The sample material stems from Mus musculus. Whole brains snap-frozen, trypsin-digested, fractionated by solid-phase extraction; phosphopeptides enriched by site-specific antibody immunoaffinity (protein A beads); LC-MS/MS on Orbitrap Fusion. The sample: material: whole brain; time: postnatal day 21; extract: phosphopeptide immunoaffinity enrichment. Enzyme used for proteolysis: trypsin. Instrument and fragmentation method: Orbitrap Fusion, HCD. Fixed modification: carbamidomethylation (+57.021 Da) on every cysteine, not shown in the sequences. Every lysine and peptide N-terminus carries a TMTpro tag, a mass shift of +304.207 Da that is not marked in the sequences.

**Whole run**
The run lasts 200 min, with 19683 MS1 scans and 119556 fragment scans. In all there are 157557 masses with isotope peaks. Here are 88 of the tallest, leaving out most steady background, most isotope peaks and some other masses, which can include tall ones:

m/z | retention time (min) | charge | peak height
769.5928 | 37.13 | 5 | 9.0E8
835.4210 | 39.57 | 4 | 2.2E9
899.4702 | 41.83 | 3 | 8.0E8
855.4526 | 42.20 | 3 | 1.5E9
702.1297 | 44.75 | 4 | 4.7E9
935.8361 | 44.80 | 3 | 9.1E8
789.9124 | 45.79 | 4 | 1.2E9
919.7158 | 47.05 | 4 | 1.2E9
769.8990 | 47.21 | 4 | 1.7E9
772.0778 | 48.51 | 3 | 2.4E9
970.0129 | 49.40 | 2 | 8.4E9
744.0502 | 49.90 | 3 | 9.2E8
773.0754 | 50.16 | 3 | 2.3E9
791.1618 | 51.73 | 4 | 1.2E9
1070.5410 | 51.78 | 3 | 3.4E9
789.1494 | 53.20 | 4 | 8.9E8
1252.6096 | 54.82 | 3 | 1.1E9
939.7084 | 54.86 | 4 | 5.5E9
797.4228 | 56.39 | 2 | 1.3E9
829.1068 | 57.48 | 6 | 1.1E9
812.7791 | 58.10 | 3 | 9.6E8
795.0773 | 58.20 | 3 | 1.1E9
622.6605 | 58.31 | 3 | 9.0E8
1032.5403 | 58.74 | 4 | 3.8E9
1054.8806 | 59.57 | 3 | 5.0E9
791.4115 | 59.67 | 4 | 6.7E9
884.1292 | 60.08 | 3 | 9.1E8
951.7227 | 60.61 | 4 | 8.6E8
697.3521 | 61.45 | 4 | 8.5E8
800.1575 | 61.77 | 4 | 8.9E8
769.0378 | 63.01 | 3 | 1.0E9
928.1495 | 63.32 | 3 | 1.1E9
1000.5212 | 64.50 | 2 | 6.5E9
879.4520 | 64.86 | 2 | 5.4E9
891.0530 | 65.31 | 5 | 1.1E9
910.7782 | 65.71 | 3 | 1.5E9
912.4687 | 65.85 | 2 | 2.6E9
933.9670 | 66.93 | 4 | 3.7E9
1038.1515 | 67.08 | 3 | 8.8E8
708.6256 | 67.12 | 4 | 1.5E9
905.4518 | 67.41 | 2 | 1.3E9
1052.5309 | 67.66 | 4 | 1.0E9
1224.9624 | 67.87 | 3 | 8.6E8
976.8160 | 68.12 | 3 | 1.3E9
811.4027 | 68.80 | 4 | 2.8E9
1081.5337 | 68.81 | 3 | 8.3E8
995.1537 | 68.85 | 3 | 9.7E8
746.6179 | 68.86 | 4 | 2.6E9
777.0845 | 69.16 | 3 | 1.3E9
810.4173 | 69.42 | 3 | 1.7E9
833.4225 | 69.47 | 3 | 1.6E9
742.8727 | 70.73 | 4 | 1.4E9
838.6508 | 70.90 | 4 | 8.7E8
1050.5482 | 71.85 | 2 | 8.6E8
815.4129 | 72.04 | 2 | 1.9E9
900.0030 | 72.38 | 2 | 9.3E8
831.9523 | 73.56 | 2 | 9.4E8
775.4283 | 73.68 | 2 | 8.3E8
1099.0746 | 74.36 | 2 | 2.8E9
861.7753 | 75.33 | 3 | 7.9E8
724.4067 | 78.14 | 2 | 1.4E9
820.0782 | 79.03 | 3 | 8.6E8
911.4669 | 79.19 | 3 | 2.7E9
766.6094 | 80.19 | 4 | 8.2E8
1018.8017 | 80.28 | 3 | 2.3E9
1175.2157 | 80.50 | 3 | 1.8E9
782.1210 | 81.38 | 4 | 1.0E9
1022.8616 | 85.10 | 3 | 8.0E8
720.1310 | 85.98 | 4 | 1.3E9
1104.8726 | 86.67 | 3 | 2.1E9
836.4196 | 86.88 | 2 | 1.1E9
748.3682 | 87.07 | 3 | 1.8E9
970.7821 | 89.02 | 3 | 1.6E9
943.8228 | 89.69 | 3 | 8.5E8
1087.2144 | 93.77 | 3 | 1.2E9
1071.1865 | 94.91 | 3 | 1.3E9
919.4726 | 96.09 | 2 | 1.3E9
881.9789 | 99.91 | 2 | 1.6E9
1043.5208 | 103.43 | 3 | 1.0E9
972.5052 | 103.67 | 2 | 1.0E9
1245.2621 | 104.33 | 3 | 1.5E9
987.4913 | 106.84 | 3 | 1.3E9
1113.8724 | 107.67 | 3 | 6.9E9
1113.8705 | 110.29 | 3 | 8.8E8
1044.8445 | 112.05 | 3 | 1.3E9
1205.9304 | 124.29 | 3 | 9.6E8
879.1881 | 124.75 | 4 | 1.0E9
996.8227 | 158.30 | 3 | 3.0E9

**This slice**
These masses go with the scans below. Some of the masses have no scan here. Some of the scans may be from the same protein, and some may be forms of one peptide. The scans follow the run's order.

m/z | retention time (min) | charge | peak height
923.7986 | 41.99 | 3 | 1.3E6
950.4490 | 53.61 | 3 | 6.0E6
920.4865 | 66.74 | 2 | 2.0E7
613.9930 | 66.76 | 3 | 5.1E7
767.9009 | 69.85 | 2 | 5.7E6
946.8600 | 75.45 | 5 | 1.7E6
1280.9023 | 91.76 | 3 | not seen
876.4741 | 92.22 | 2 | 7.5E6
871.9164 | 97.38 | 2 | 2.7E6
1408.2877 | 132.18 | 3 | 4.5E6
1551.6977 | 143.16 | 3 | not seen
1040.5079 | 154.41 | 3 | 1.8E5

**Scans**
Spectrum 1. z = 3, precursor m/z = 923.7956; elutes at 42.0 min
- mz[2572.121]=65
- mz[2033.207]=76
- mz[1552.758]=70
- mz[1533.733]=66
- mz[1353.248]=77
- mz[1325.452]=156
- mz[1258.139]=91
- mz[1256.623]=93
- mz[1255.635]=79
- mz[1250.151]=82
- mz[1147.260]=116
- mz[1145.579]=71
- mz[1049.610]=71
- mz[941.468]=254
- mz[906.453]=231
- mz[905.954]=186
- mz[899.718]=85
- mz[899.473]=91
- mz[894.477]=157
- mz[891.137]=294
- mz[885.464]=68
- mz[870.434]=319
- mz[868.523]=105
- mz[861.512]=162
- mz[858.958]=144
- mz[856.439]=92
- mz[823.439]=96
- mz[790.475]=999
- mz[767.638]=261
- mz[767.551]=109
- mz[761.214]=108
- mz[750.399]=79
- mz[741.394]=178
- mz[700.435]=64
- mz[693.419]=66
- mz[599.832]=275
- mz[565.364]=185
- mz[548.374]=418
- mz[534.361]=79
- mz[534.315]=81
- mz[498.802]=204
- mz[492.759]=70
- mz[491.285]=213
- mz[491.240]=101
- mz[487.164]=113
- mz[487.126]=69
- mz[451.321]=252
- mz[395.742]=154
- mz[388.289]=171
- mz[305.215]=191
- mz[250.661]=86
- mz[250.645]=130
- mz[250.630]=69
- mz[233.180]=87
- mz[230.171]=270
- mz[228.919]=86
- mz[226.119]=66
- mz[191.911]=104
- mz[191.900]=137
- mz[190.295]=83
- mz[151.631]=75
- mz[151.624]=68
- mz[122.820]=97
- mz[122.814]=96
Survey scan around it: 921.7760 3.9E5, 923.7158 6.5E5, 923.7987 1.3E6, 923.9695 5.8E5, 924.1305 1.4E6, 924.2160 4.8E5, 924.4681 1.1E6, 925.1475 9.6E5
What each peak is: 790.475 is y4+ | 870.434 is b11-H3PO4++ | 891.137 is parent-H3PO4+++ | 599.832 is b6++ | 941.468 is b13-H3PO4++ | 451.321 is y1+ | 906.453 is b12-H3PO4++ isotope | 498.802 is b4++ | 305.215 is intact tag | 905.954 is b12-H3PO4++ | 565.364 is y2+ | 741.394 is b9-H3PO4++ | 861.512 is y5+ | 395.742 is y4++ | 693.419 is y3+
Candidate: SKGDSDVS[Phospho]DEEAAPQNK, fairly confident, 95%
Source protein: Zinc finger CCCH domain-containing protein 13 (Zc3h13, E9Q784)

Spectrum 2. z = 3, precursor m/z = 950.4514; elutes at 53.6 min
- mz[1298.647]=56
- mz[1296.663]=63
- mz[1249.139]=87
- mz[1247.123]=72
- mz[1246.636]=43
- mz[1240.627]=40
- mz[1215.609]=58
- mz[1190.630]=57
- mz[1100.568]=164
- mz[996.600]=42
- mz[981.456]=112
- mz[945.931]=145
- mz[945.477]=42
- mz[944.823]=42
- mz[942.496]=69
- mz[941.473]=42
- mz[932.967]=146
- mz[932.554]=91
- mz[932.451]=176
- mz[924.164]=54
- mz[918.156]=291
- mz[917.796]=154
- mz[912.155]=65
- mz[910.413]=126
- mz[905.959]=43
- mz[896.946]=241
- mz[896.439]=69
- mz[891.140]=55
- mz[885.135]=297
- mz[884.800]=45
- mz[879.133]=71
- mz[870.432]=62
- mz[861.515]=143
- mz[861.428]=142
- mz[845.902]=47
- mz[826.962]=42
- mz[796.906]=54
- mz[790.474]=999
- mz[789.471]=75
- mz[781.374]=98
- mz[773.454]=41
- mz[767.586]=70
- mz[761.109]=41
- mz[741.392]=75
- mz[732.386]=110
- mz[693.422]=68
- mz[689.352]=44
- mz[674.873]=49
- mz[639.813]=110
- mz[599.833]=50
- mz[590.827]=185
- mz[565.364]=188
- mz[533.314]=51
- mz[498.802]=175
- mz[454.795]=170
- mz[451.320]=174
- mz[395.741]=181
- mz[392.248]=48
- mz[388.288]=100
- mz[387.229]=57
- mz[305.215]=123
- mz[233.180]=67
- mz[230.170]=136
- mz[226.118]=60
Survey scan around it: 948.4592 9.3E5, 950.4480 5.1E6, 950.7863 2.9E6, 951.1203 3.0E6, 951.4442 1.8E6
Against scan 1, the neutral mass is about 79.97 Da heavier. Shared peaks include scan 1's b4++, y1+, y2+, y3+, y4+, y4++ and y5+. Shifted by that mass, divided by the ion's charge: that scan's b6++ to 639.813.
What each peak is: 790.474 is y4+ | 565.364 is y2+ | 590.827 is b6-H3PO4++ | 395.741 is y4++ | 498.802 is b4++ | 451.320 is y1+ | 917.796 is parent-H3PO4+++ | 945.931 is b12-H3PO4++ | 861.515 is y5+ | 910.413 is b11-H3PO4++ | 305.215 is intact tag | 981.456 is b13-H3PO4++ | 639.813 is b6++ | 781.374 is b9-H3PO4++ | 932.554 is y6+ | 693.422 is y3+ | 226.118 is int. PQ | 387.229 is y4-NH3++ | 1190.630 is y8+ | 533.314 is b5-H3PO4++ | 392.248 is b1+ | 845.902 is b10-H3PO4++ | 689.352 is b7++ | 996.600 is b4+ | 773.454 is y4-NH3+
Candidate: SKGDS[Phospho]DVS[Phospho]DEEAAPQNK, confident, 99%
Source protein: Zinc finger CCCH domain-containing protein 13 (Zc3h13, E9Q784)

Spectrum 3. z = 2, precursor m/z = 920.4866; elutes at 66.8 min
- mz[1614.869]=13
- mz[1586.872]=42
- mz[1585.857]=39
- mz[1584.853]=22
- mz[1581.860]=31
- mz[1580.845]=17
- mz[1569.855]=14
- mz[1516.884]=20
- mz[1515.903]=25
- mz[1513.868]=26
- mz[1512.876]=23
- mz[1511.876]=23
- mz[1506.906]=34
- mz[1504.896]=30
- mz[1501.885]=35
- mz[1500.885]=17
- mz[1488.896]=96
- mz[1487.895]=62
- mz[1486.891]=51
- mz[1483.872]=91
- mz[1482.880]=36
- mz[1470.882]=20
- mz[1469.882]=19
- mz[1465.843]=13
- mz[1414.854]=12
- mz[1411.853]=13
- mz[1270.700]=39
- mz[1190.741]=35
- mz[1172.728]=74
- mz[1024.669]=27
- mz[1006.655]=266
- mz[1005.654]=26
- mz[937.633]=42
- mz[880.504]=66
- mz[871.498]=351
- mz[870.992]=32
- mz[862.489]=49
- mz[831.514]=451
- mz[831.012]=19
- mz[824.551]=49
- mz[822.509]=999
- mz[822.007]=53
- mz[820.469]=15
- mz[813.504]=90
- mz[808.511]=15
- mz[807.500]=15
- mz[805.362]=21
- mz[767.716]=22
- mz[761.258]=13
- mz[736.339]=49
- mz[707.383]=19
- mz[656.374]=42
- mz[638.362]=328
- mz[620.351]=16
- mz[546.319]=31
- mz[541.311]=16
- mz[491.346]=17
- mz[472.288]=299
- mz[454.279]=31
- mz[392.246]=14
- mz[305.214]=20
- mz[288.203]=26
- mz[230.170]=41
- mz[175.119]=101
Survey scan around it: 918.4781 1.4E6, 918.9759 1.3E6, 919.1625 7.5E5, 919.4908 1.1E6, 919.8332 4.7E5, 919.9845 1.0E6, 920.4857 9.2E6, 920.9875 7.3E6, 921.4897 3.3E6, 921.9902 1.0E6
What each peak is: 871.498 is parent-H3PO4++ | 638.362 is y6-H3PO4+ | 472.288 is y4+ | 1006.655 is b4-H3PO4+ | 175.119 is y1+ | 824.551 is b2+ | 736.339 is y6+ | 937.633 is b3+ | 1270.700 is b6-H3PO4+ | 454.279 is y4-H2O+ | 288.203 is y2+ | 805.362 is y7-H3PO4+ | 305.214 is intact tag | 541.311 is y5-H3PO4+ | 392.246 is b1+
Candidate: SKLS[Phospho]PS[Phospho]PSLR, confident, 98%
Source protein: Zinc finger CCCH domain-containing protein 13 (Zc3h13, E9Q784)

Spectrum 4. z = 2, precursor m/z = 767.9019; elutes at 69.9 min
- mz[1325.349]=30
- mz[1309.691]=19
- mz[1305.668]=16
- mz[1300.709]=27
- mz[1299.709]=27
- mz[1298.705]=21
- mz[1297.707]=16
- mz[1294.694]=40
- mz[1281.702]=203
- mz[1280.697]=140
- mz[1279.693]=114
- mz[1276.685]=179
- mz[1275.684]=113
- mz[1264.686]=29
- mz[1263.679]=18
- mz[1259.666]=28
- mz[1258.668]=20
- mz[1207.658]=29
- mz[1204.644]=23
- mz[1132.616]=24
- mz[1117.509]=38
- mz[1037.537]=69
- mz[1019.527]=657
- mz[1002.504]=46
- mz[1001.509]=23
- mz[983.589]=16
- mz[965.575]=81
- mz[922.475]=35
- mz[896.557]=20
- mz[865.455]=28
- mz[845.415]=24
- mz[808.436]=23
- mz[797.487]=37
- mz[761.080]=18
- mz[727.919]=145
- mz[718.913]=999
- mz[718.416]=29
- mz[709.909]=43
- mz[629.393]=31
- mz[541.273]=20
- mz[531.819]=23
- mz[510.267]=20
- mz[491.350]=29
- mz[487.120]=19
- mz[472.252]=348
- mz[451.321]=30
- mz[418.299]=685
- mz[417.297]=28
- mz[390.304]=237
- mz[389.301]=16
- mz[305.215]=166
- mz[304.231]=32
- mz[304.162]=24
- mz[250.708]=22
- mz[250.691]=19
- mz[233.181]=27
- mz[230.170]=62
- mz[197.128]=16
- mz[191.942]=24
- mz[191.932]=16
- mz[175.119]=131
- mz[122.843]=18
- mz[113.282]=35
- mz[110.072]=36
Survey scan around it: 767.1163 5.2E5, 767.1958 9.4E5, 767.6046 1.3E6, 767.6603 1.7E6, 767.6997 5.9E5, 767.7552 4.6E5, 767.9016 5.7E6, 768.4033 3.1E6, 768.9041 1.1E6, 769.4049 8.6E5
What each peak is: 718.913 is parent-H3PO4++ | 418.299 is b1+ | 1019.527 is y11-H3PO4+ | 472.252 is y4+ | 390.304 is a1+ | 305.215 is intact tag | 175.119 is y1+ | 965.575 is b8-H3PO4+ | 1117.509 is y11+ | 797.487 is b6+ | 922.475 is y10-H3PO4+ | 629.393 is b4+ | 865.455 is y9-H3PO4+ | 304.162 is y2+ | 808.436 is y8-H3PO4+ | 541.273 is y5-H3PO4+ | 896.557 is b7+ | 510.267 is y11-H3PO4++
Candidate: LPGGPAVS[Phospho]PAER, confident, 99%
Source protein: DDB1- and CUL4-associated factor 10 (Dcaf10, A2AKB9)

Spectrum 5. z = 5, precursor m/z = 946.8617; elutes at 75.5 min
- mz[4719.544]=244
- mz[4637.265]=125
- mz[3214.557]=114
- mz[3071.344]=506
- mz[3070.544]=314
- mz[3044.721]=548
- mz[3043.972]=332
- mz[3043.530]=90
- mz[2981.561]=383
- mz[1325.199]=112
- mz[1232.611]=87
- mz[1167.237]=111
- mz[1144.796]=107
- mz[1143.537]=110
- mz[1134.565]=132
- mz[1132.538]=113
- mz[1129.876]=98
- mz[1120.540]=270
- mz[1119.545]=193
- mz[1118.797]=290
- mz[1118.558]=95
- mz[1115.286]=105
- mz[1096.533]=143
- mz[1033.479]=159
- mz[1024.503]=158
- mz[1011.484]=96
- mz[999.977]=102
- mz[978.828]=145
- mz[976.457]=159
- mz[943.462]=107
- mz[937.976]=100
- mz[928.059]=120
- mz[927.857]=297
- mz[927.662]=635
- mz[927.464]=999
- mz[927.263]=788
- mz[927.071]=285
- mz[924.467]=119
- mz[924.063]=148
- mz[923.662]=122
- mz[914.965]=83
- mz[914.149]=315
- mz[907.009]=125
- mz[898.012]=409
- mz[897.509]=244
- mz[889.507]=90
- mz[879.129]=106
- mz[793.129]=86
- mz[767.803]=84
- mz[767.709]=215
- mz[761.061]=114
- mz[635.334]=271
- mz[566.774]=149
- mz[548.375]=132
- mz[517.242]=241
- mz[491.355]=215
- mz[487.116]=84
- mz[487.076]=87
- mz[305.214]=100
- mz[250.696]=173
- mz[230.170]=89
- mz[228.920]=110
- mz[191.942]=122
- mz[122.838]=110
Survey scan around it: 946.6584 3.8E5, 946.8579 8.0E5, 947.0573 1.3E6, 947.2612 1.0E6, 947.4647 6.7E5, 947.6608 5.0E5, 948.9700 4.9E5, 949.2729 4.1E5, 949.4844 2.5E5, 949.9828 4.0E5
What each peak is: 927.464 is parent-H3PO4^5 2nd isotope | 927.263 is parent-H3PO4^5 isotope | 927.662 is parent-H3PO4^5 3rd isotope | 927.071 is parent-H3PO4^5 | 635.334 is b3+ | 1033.479 is b7+ | 976.457 is b6+ | 548.375 is y2+ | 1132.538 is b8+ | 305.214 is intact tag | 1011.484 is y17+++
Candidate: DTNPEDGVVISEHGEDEMDMES[Phospho]EKEEEKPK at M+1, tentative, 45% or DTNPEDGVVIS[Phospho]EHGEDEMDMESEKEEEKPK at M+1, doubtful, 10% or another sequence or form, tentative, 45%
Source protein: PAX3- and PAX7-binding protein 1 (Paxbp1, P58501), if the peptide is right

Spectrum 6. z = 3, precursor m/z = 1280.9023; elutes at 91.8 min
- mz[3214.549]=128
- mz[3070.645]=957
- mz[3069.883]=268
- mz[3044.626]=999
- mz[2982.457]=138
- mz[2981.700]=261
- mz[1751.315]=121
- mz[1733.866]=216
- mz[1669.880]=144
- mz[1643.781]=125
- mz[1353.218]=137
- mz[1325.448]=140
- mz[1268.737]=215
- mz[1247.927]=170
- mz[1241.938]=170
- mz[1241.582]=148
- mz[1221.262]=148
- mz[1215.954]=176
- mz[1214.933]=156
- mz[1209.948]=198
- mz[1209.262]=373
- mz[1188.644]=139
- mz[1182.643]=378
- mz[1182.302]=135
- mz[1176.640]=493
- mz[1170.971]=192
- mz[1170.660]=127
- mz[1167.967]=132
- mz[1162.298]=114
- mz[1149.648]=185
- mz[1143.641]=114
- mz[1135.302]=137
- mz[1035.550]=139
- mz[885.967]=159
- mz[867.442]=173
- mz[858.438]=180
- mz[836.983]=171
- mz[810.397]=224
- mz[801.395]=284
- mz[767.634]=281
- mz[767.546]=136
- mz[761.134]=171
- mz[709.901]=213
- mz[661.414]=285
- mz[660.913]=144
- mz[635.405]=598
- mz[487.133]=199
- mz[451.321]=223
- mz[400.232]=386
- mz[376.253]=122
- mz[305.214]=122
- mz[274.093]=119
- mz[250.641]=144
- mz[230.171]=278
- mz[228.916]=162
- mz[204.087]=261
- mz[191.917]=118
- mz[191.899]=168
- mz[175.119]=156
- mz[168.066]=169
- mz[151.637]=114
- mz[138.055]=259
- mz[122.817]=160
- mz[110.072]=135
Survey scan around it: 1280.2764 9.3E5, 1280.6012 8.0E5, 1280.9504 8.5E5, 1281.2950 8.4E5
What each peak is: none
Candidate: unknown

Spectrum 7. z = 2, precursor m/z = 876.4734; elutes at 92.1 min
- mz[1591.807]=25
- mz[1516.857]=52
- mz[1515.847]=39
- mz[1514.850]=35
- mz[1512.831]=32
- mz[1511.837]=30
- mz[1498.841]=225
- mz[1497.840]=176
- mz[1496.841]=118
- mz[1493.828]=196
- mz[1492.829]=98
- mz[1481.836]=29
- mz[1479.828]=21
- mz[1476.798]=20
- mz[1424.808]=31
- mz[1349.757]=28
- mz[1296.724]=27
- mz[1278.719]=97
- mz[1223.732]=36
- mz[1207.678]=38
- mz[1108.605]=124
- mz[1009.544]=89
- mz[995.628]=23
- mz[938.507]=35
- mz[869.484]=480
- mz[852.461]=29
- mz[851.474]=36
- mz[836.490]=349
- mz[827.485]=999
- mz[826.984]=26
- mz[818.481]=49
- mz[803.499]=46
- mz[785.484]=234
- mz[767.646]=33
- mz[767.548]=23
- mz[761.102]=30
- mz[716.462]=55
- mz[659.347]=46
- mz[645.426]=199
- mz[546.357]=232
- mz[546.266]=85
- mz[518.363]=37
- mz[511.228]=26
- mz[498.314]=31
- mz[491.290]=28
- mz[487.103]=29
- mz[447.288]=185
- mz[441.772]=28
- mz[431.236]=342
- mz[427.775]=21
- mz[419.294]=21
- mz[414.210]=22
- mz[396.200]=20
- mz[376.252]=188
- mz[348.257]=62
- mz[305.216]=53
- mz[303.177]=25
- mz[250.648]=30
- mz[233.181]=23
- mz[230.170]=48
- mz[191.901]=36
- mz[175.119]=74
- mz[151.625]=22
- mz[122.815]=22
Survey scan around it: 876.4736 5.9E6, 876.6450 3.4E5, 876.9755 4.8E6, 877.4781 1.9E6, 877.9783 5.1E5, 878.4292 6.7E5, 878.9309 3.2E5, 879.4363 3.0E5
What each peak is: 827.485 is parent-H3PO4++ | 869.484 is y7+ | 431.236 is y3+ | 785.484 is b6-H3PO4+ | 546.357 is b3+ | 645.426 is b4+ | 376.252 is b1+ | 447.288 is b2+ | 1108.605 is y10-H3PO4+ | 1278.719 is y12-H3PO4+ | 1009.544 is y9-H3PO4+ | 546.266 is y4+ | 175.119 is y1+ | 348.257 is a1+ | 716.462 is b5+ | 305.216 is intact tag | 659.347 is y5+ | 1207.678 is y11-H3PO4+ | 518.363 is a3+ | 1223.732 is b10-H3PO4+ | 851.474 is y7-H2O+ | 938.507 is y8-H3PO4+ | 852.461 is y7-NH3+ | 303.177 is y2+ | 995.628 is b8-H3PO4+ | 414.210 is y3-NH3+ | 419.294 is a2+
Candidate: AAVVAS[Phospho]PLLDQQR, confident, 99%
Source protein: Zinc finger CCCH domain-containing protein 13 (Zc3h13, E9Q784)

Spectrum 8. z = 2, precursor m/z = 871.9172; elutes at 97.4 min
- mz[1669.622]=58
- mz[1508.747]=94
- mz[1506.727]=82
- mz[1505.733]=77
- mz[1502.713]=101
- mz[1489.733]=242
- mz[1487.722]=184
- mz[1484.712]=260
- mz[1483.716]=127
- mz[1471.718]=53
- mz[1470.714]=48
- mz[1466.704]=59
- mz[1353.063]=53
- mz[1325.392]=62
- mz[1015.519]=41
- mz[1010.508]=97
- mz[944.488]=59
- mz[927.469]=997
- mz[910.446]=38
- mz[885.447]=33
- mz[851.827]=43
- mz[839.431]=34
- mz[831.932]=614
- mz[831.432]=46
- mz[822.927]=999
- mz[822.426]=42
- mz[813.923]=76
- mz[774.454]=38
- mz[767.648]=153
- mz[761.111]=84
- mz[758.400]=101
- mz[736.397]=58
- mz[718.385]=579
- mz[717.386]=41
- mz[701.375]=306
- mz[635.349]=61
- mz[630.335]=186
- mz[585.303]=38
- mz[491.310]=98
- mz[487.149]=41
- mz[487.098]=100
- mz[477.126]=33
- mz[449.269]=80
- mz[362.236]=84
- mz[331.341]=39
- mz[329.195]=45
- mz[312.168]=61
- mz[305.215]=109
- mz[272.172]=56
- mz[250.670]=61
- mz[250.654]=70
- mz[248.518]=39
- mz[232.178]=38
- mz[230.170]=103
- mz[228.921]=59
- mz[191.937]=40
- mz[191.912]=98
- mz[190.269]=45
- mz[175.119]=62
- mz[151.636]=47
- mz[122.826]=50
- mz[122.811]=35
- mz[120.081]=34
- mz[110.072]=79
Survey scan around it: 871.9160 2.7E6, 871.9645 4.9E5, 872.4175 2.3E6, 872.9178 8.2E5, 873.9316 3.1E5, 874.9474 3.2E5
What each peak is: 822.927 is parent-H3PO4++ | 927.469 is y9+ | 718.385 is b4-H3PO4+ | 701.375 is y7+ | 630.335 is y6+ | 305.215 is intact tag | 1010.508 is y10-H3PO4+ | 362.236 is b1+ | 449.269 is b2+ | 175.119 is y1+ | 635.349 is b3+ | 312.168 is y3-NH3+ | 944.488 is b6-H3PO4+ | 272.172 is y2+ | 329.195 is y3+ | 1015.519 is b7-H3PO4+ | 910.446 is y9-NH3+ | 120.081 is imm(F)
Candidate: GSWT[Phospho]PEAPGFGPR, confident, 99%
Source protein: Beclin 1-associated autophagy-related key regulator (Atg14, Q8CDJ3)

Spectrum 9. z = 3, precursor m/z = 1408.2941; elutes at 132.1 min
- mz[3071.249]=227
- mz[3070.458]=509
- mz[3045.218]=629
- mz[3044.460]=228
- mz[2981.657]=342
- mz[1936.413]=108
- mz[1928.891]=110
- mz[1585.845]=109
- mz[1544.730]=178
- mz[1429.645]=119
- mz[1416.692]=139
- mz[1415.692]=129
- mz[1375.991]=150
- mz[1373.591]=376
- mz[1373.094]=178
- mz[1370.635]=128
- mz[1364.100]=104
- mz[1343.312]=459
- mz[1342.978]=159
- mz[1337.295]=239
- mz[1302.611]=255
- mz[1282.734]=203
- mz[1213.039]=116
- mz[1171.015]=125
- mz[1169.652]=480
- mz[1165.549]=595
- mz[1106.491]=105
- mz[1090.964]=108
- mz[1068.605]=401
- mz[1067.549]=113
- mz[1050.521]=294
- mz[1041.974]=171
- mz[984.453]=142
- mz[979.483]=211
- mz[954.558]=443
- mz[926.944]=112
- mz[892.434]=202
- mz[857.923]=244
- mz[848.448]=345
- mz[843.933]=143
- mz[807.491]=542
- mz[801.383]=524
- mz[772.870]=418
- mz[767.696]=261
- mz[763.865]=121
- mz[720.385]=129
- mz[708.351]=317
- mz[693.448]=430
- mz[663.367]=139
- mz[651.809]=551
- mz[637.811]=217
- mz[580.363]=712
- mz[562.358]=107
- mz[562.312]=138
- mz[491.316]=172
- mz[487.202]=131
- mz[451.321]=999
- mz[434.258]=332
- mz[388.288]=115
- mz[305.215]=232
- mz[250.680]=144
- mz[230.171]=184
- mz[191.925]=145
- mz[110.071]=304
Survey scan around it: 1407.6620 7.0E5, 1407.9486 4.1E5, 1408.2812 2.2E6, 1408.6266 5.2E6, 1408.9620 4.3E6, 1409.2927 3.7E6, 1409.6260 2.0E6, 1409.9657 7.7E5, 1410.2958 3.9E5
What each peak is: 451.321 is y1+ | 580.363 is y2+ | 1165.549 is b8+ | 651.809 is b9++ | 807.491 is y4+ | 801.383 is b12++ | 1169.652 is y7+ | 954.558 is y5+ | 693.448 is y3+ | 772.870 is b11++ | 1068.605 is y6+ | 848.448 is b5+ | 434.258 is b1+ | 708.351 is b10++ | 110.071 is imm(H) | 1050.521 is b7+ | 1302.611 is b9+ | 857.923 is b13++ | 305.215 is intact tag | 979.483 is b6+ | 1282.734 is y8+ | 892.434 is b14-H3PO4++ | 1544.730 is b11+ | 663.367 is b3+ | 1416.692 is b10+ isotope | 562.312 is b2+ | 720.385 is b4+ | 1415.692 is b10+ | 763.865 is b11-H2O++ | 1585.845 is y11+ | 1090.964 is b17-H3PO4++ | 562.358 is y2-H2O+
Candidate: EQTGQMADHLEGLS[Phospho]S[Phospho]DDEETSTDITNFNLEK, leaning, 80% or EQTGQMADHLEGLS[Phospho]SDDEET[Phospho]STDITNFNLEK, doubtful, 10%
Source protein: PAX3- and PAX7-binding protein 1 (Paxbp1, P58501)

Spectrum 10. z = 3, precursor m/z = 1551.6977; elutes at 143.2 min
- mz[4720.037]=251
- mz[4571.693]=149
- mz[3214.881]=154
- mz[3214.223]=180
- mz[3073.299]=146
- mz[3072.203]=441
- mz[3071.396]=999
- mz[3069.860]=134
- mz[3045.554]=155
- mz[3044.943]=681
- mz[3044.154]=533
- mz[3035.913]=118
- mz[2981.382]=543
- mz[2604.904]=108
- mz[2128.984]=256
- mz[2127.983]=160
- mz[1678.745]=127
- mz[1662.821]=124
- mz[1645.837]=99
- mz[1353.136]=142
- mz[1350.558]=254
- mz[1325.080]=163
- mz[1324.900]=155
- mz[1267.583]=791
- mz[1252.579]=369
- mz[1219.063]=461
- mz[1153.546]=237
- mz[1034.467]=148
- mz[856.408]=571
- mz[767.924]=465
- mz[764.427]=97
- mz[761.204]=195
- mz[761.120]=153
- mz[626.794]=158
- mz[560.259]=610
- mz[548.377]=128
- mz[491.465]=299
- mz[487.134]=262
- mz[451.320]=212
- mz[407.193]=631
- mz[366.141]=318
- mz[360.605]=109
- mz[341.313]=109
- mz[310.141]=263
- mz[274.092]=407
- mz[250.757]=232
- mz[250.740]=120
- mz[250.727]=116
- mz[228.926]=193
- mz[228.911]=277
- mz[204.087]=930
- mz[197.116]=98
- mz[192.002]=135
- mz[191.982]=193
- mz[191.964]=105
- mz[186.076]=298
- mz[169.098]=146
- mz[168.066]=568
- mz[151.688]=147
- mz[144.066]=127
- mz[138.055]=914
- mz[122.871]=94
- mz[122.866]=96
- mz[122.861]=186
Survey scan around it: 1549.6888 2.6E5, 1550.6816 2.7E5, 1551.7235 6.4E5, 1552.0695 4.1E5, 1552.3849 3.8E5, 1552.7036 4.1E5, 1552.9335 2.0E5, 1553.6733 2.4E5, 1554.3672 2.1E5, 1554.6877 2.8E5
What each peak is: none
Candidate: unassigned

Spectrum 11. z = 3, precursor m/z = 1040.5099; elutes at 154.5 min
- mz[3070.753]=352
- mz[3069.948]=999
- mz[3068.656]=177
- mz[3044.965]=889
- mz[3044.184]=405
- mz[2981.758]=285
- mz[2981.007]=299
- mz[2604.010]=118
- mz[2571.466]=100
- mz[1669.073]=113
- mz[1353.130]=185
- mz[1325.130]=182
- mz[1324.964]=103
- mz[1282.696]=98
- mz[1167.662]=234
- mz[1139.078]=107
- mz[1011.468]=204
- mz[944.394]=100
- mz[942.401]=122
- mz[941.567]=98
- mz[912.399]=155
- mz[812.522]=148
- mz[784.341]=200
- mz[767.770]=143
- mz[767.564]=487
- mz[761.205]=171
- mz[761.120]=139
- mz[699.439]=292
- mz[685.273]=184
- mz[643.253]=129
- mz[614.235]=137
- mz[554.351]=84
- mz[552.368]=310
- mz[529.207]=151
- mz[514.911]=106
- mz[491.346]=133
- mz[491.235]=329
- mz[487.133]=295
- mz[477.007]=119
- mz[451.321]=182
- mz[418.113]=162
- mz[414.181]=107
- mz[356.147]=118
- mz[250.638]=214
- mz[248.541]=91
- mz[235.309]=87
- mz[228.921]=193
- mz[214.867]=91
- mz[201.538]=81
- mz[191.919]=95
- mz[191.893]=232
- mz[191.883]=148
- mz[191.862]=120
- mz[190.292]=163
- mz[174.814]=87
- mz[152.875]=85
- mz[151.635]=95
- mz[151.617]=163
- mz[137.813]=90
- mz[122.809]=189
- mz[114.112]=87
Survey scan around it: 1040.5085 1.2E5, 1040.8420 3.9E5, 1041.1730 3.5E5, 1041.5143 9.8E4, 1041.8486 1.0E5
What each peak is: none
Candidate: unknown

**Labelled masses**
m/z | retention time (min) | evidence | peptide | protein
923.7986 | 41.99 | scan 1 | SKGDSDVS[Phospho]DEEAAPQNK | Zc3h13
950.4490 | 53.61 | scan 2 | SKGDS[Phospho]DVS[Phospho]DEEAAPQNK | Zc3h13
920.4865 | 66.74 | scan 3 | SKLS[Phospho]PS[Phospho]PSLR | Zc3h13
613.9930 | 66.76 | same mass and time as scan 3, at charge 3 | SKLS[Phospho]PS[Phospho]PSLR | Zc3h13
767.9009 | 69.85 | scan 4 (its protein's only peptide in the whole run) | LPGGPAVS[Phospho]PAER | Dcaf10 (rests on one peptide)
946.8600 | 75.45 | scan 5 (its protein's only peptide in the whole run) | DTNPEDGVVISEHGEDEMDMES[Phospho]EKEEEKPK at M+1 (only a guess) | Paxbp1, if the peptide is right (rests on one peptide)
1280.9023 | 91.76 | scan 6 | unknown | -
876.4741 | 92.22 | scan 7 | AAVVAS[Phospho]PLLDQQR | Zc3h13
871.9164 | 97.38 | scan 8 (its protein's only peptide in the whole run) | GSWT[Phospho]PEAPGFGPR | Atg14 (rests on one peptide)
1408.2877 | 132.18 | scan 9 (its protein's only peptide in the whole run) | EQTGQMADHLEGLS[Phospho]S[Phospho]DDEETSTDITNFNLEK (site uncertain) | Paxbp1 (rests on one peptide)
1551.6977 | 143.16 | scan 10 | unknown | -
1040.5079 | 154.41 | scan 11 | unknown | -

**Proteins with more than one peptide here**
- Scans 1, 2, 3 and 7: 3 peptides of Zinc finger CCCH domain-containing protein 13 (Zc3h13, E9Q784). These scans cover residues 204-213, 237-249 and 1086-1102 of its 1729 residues.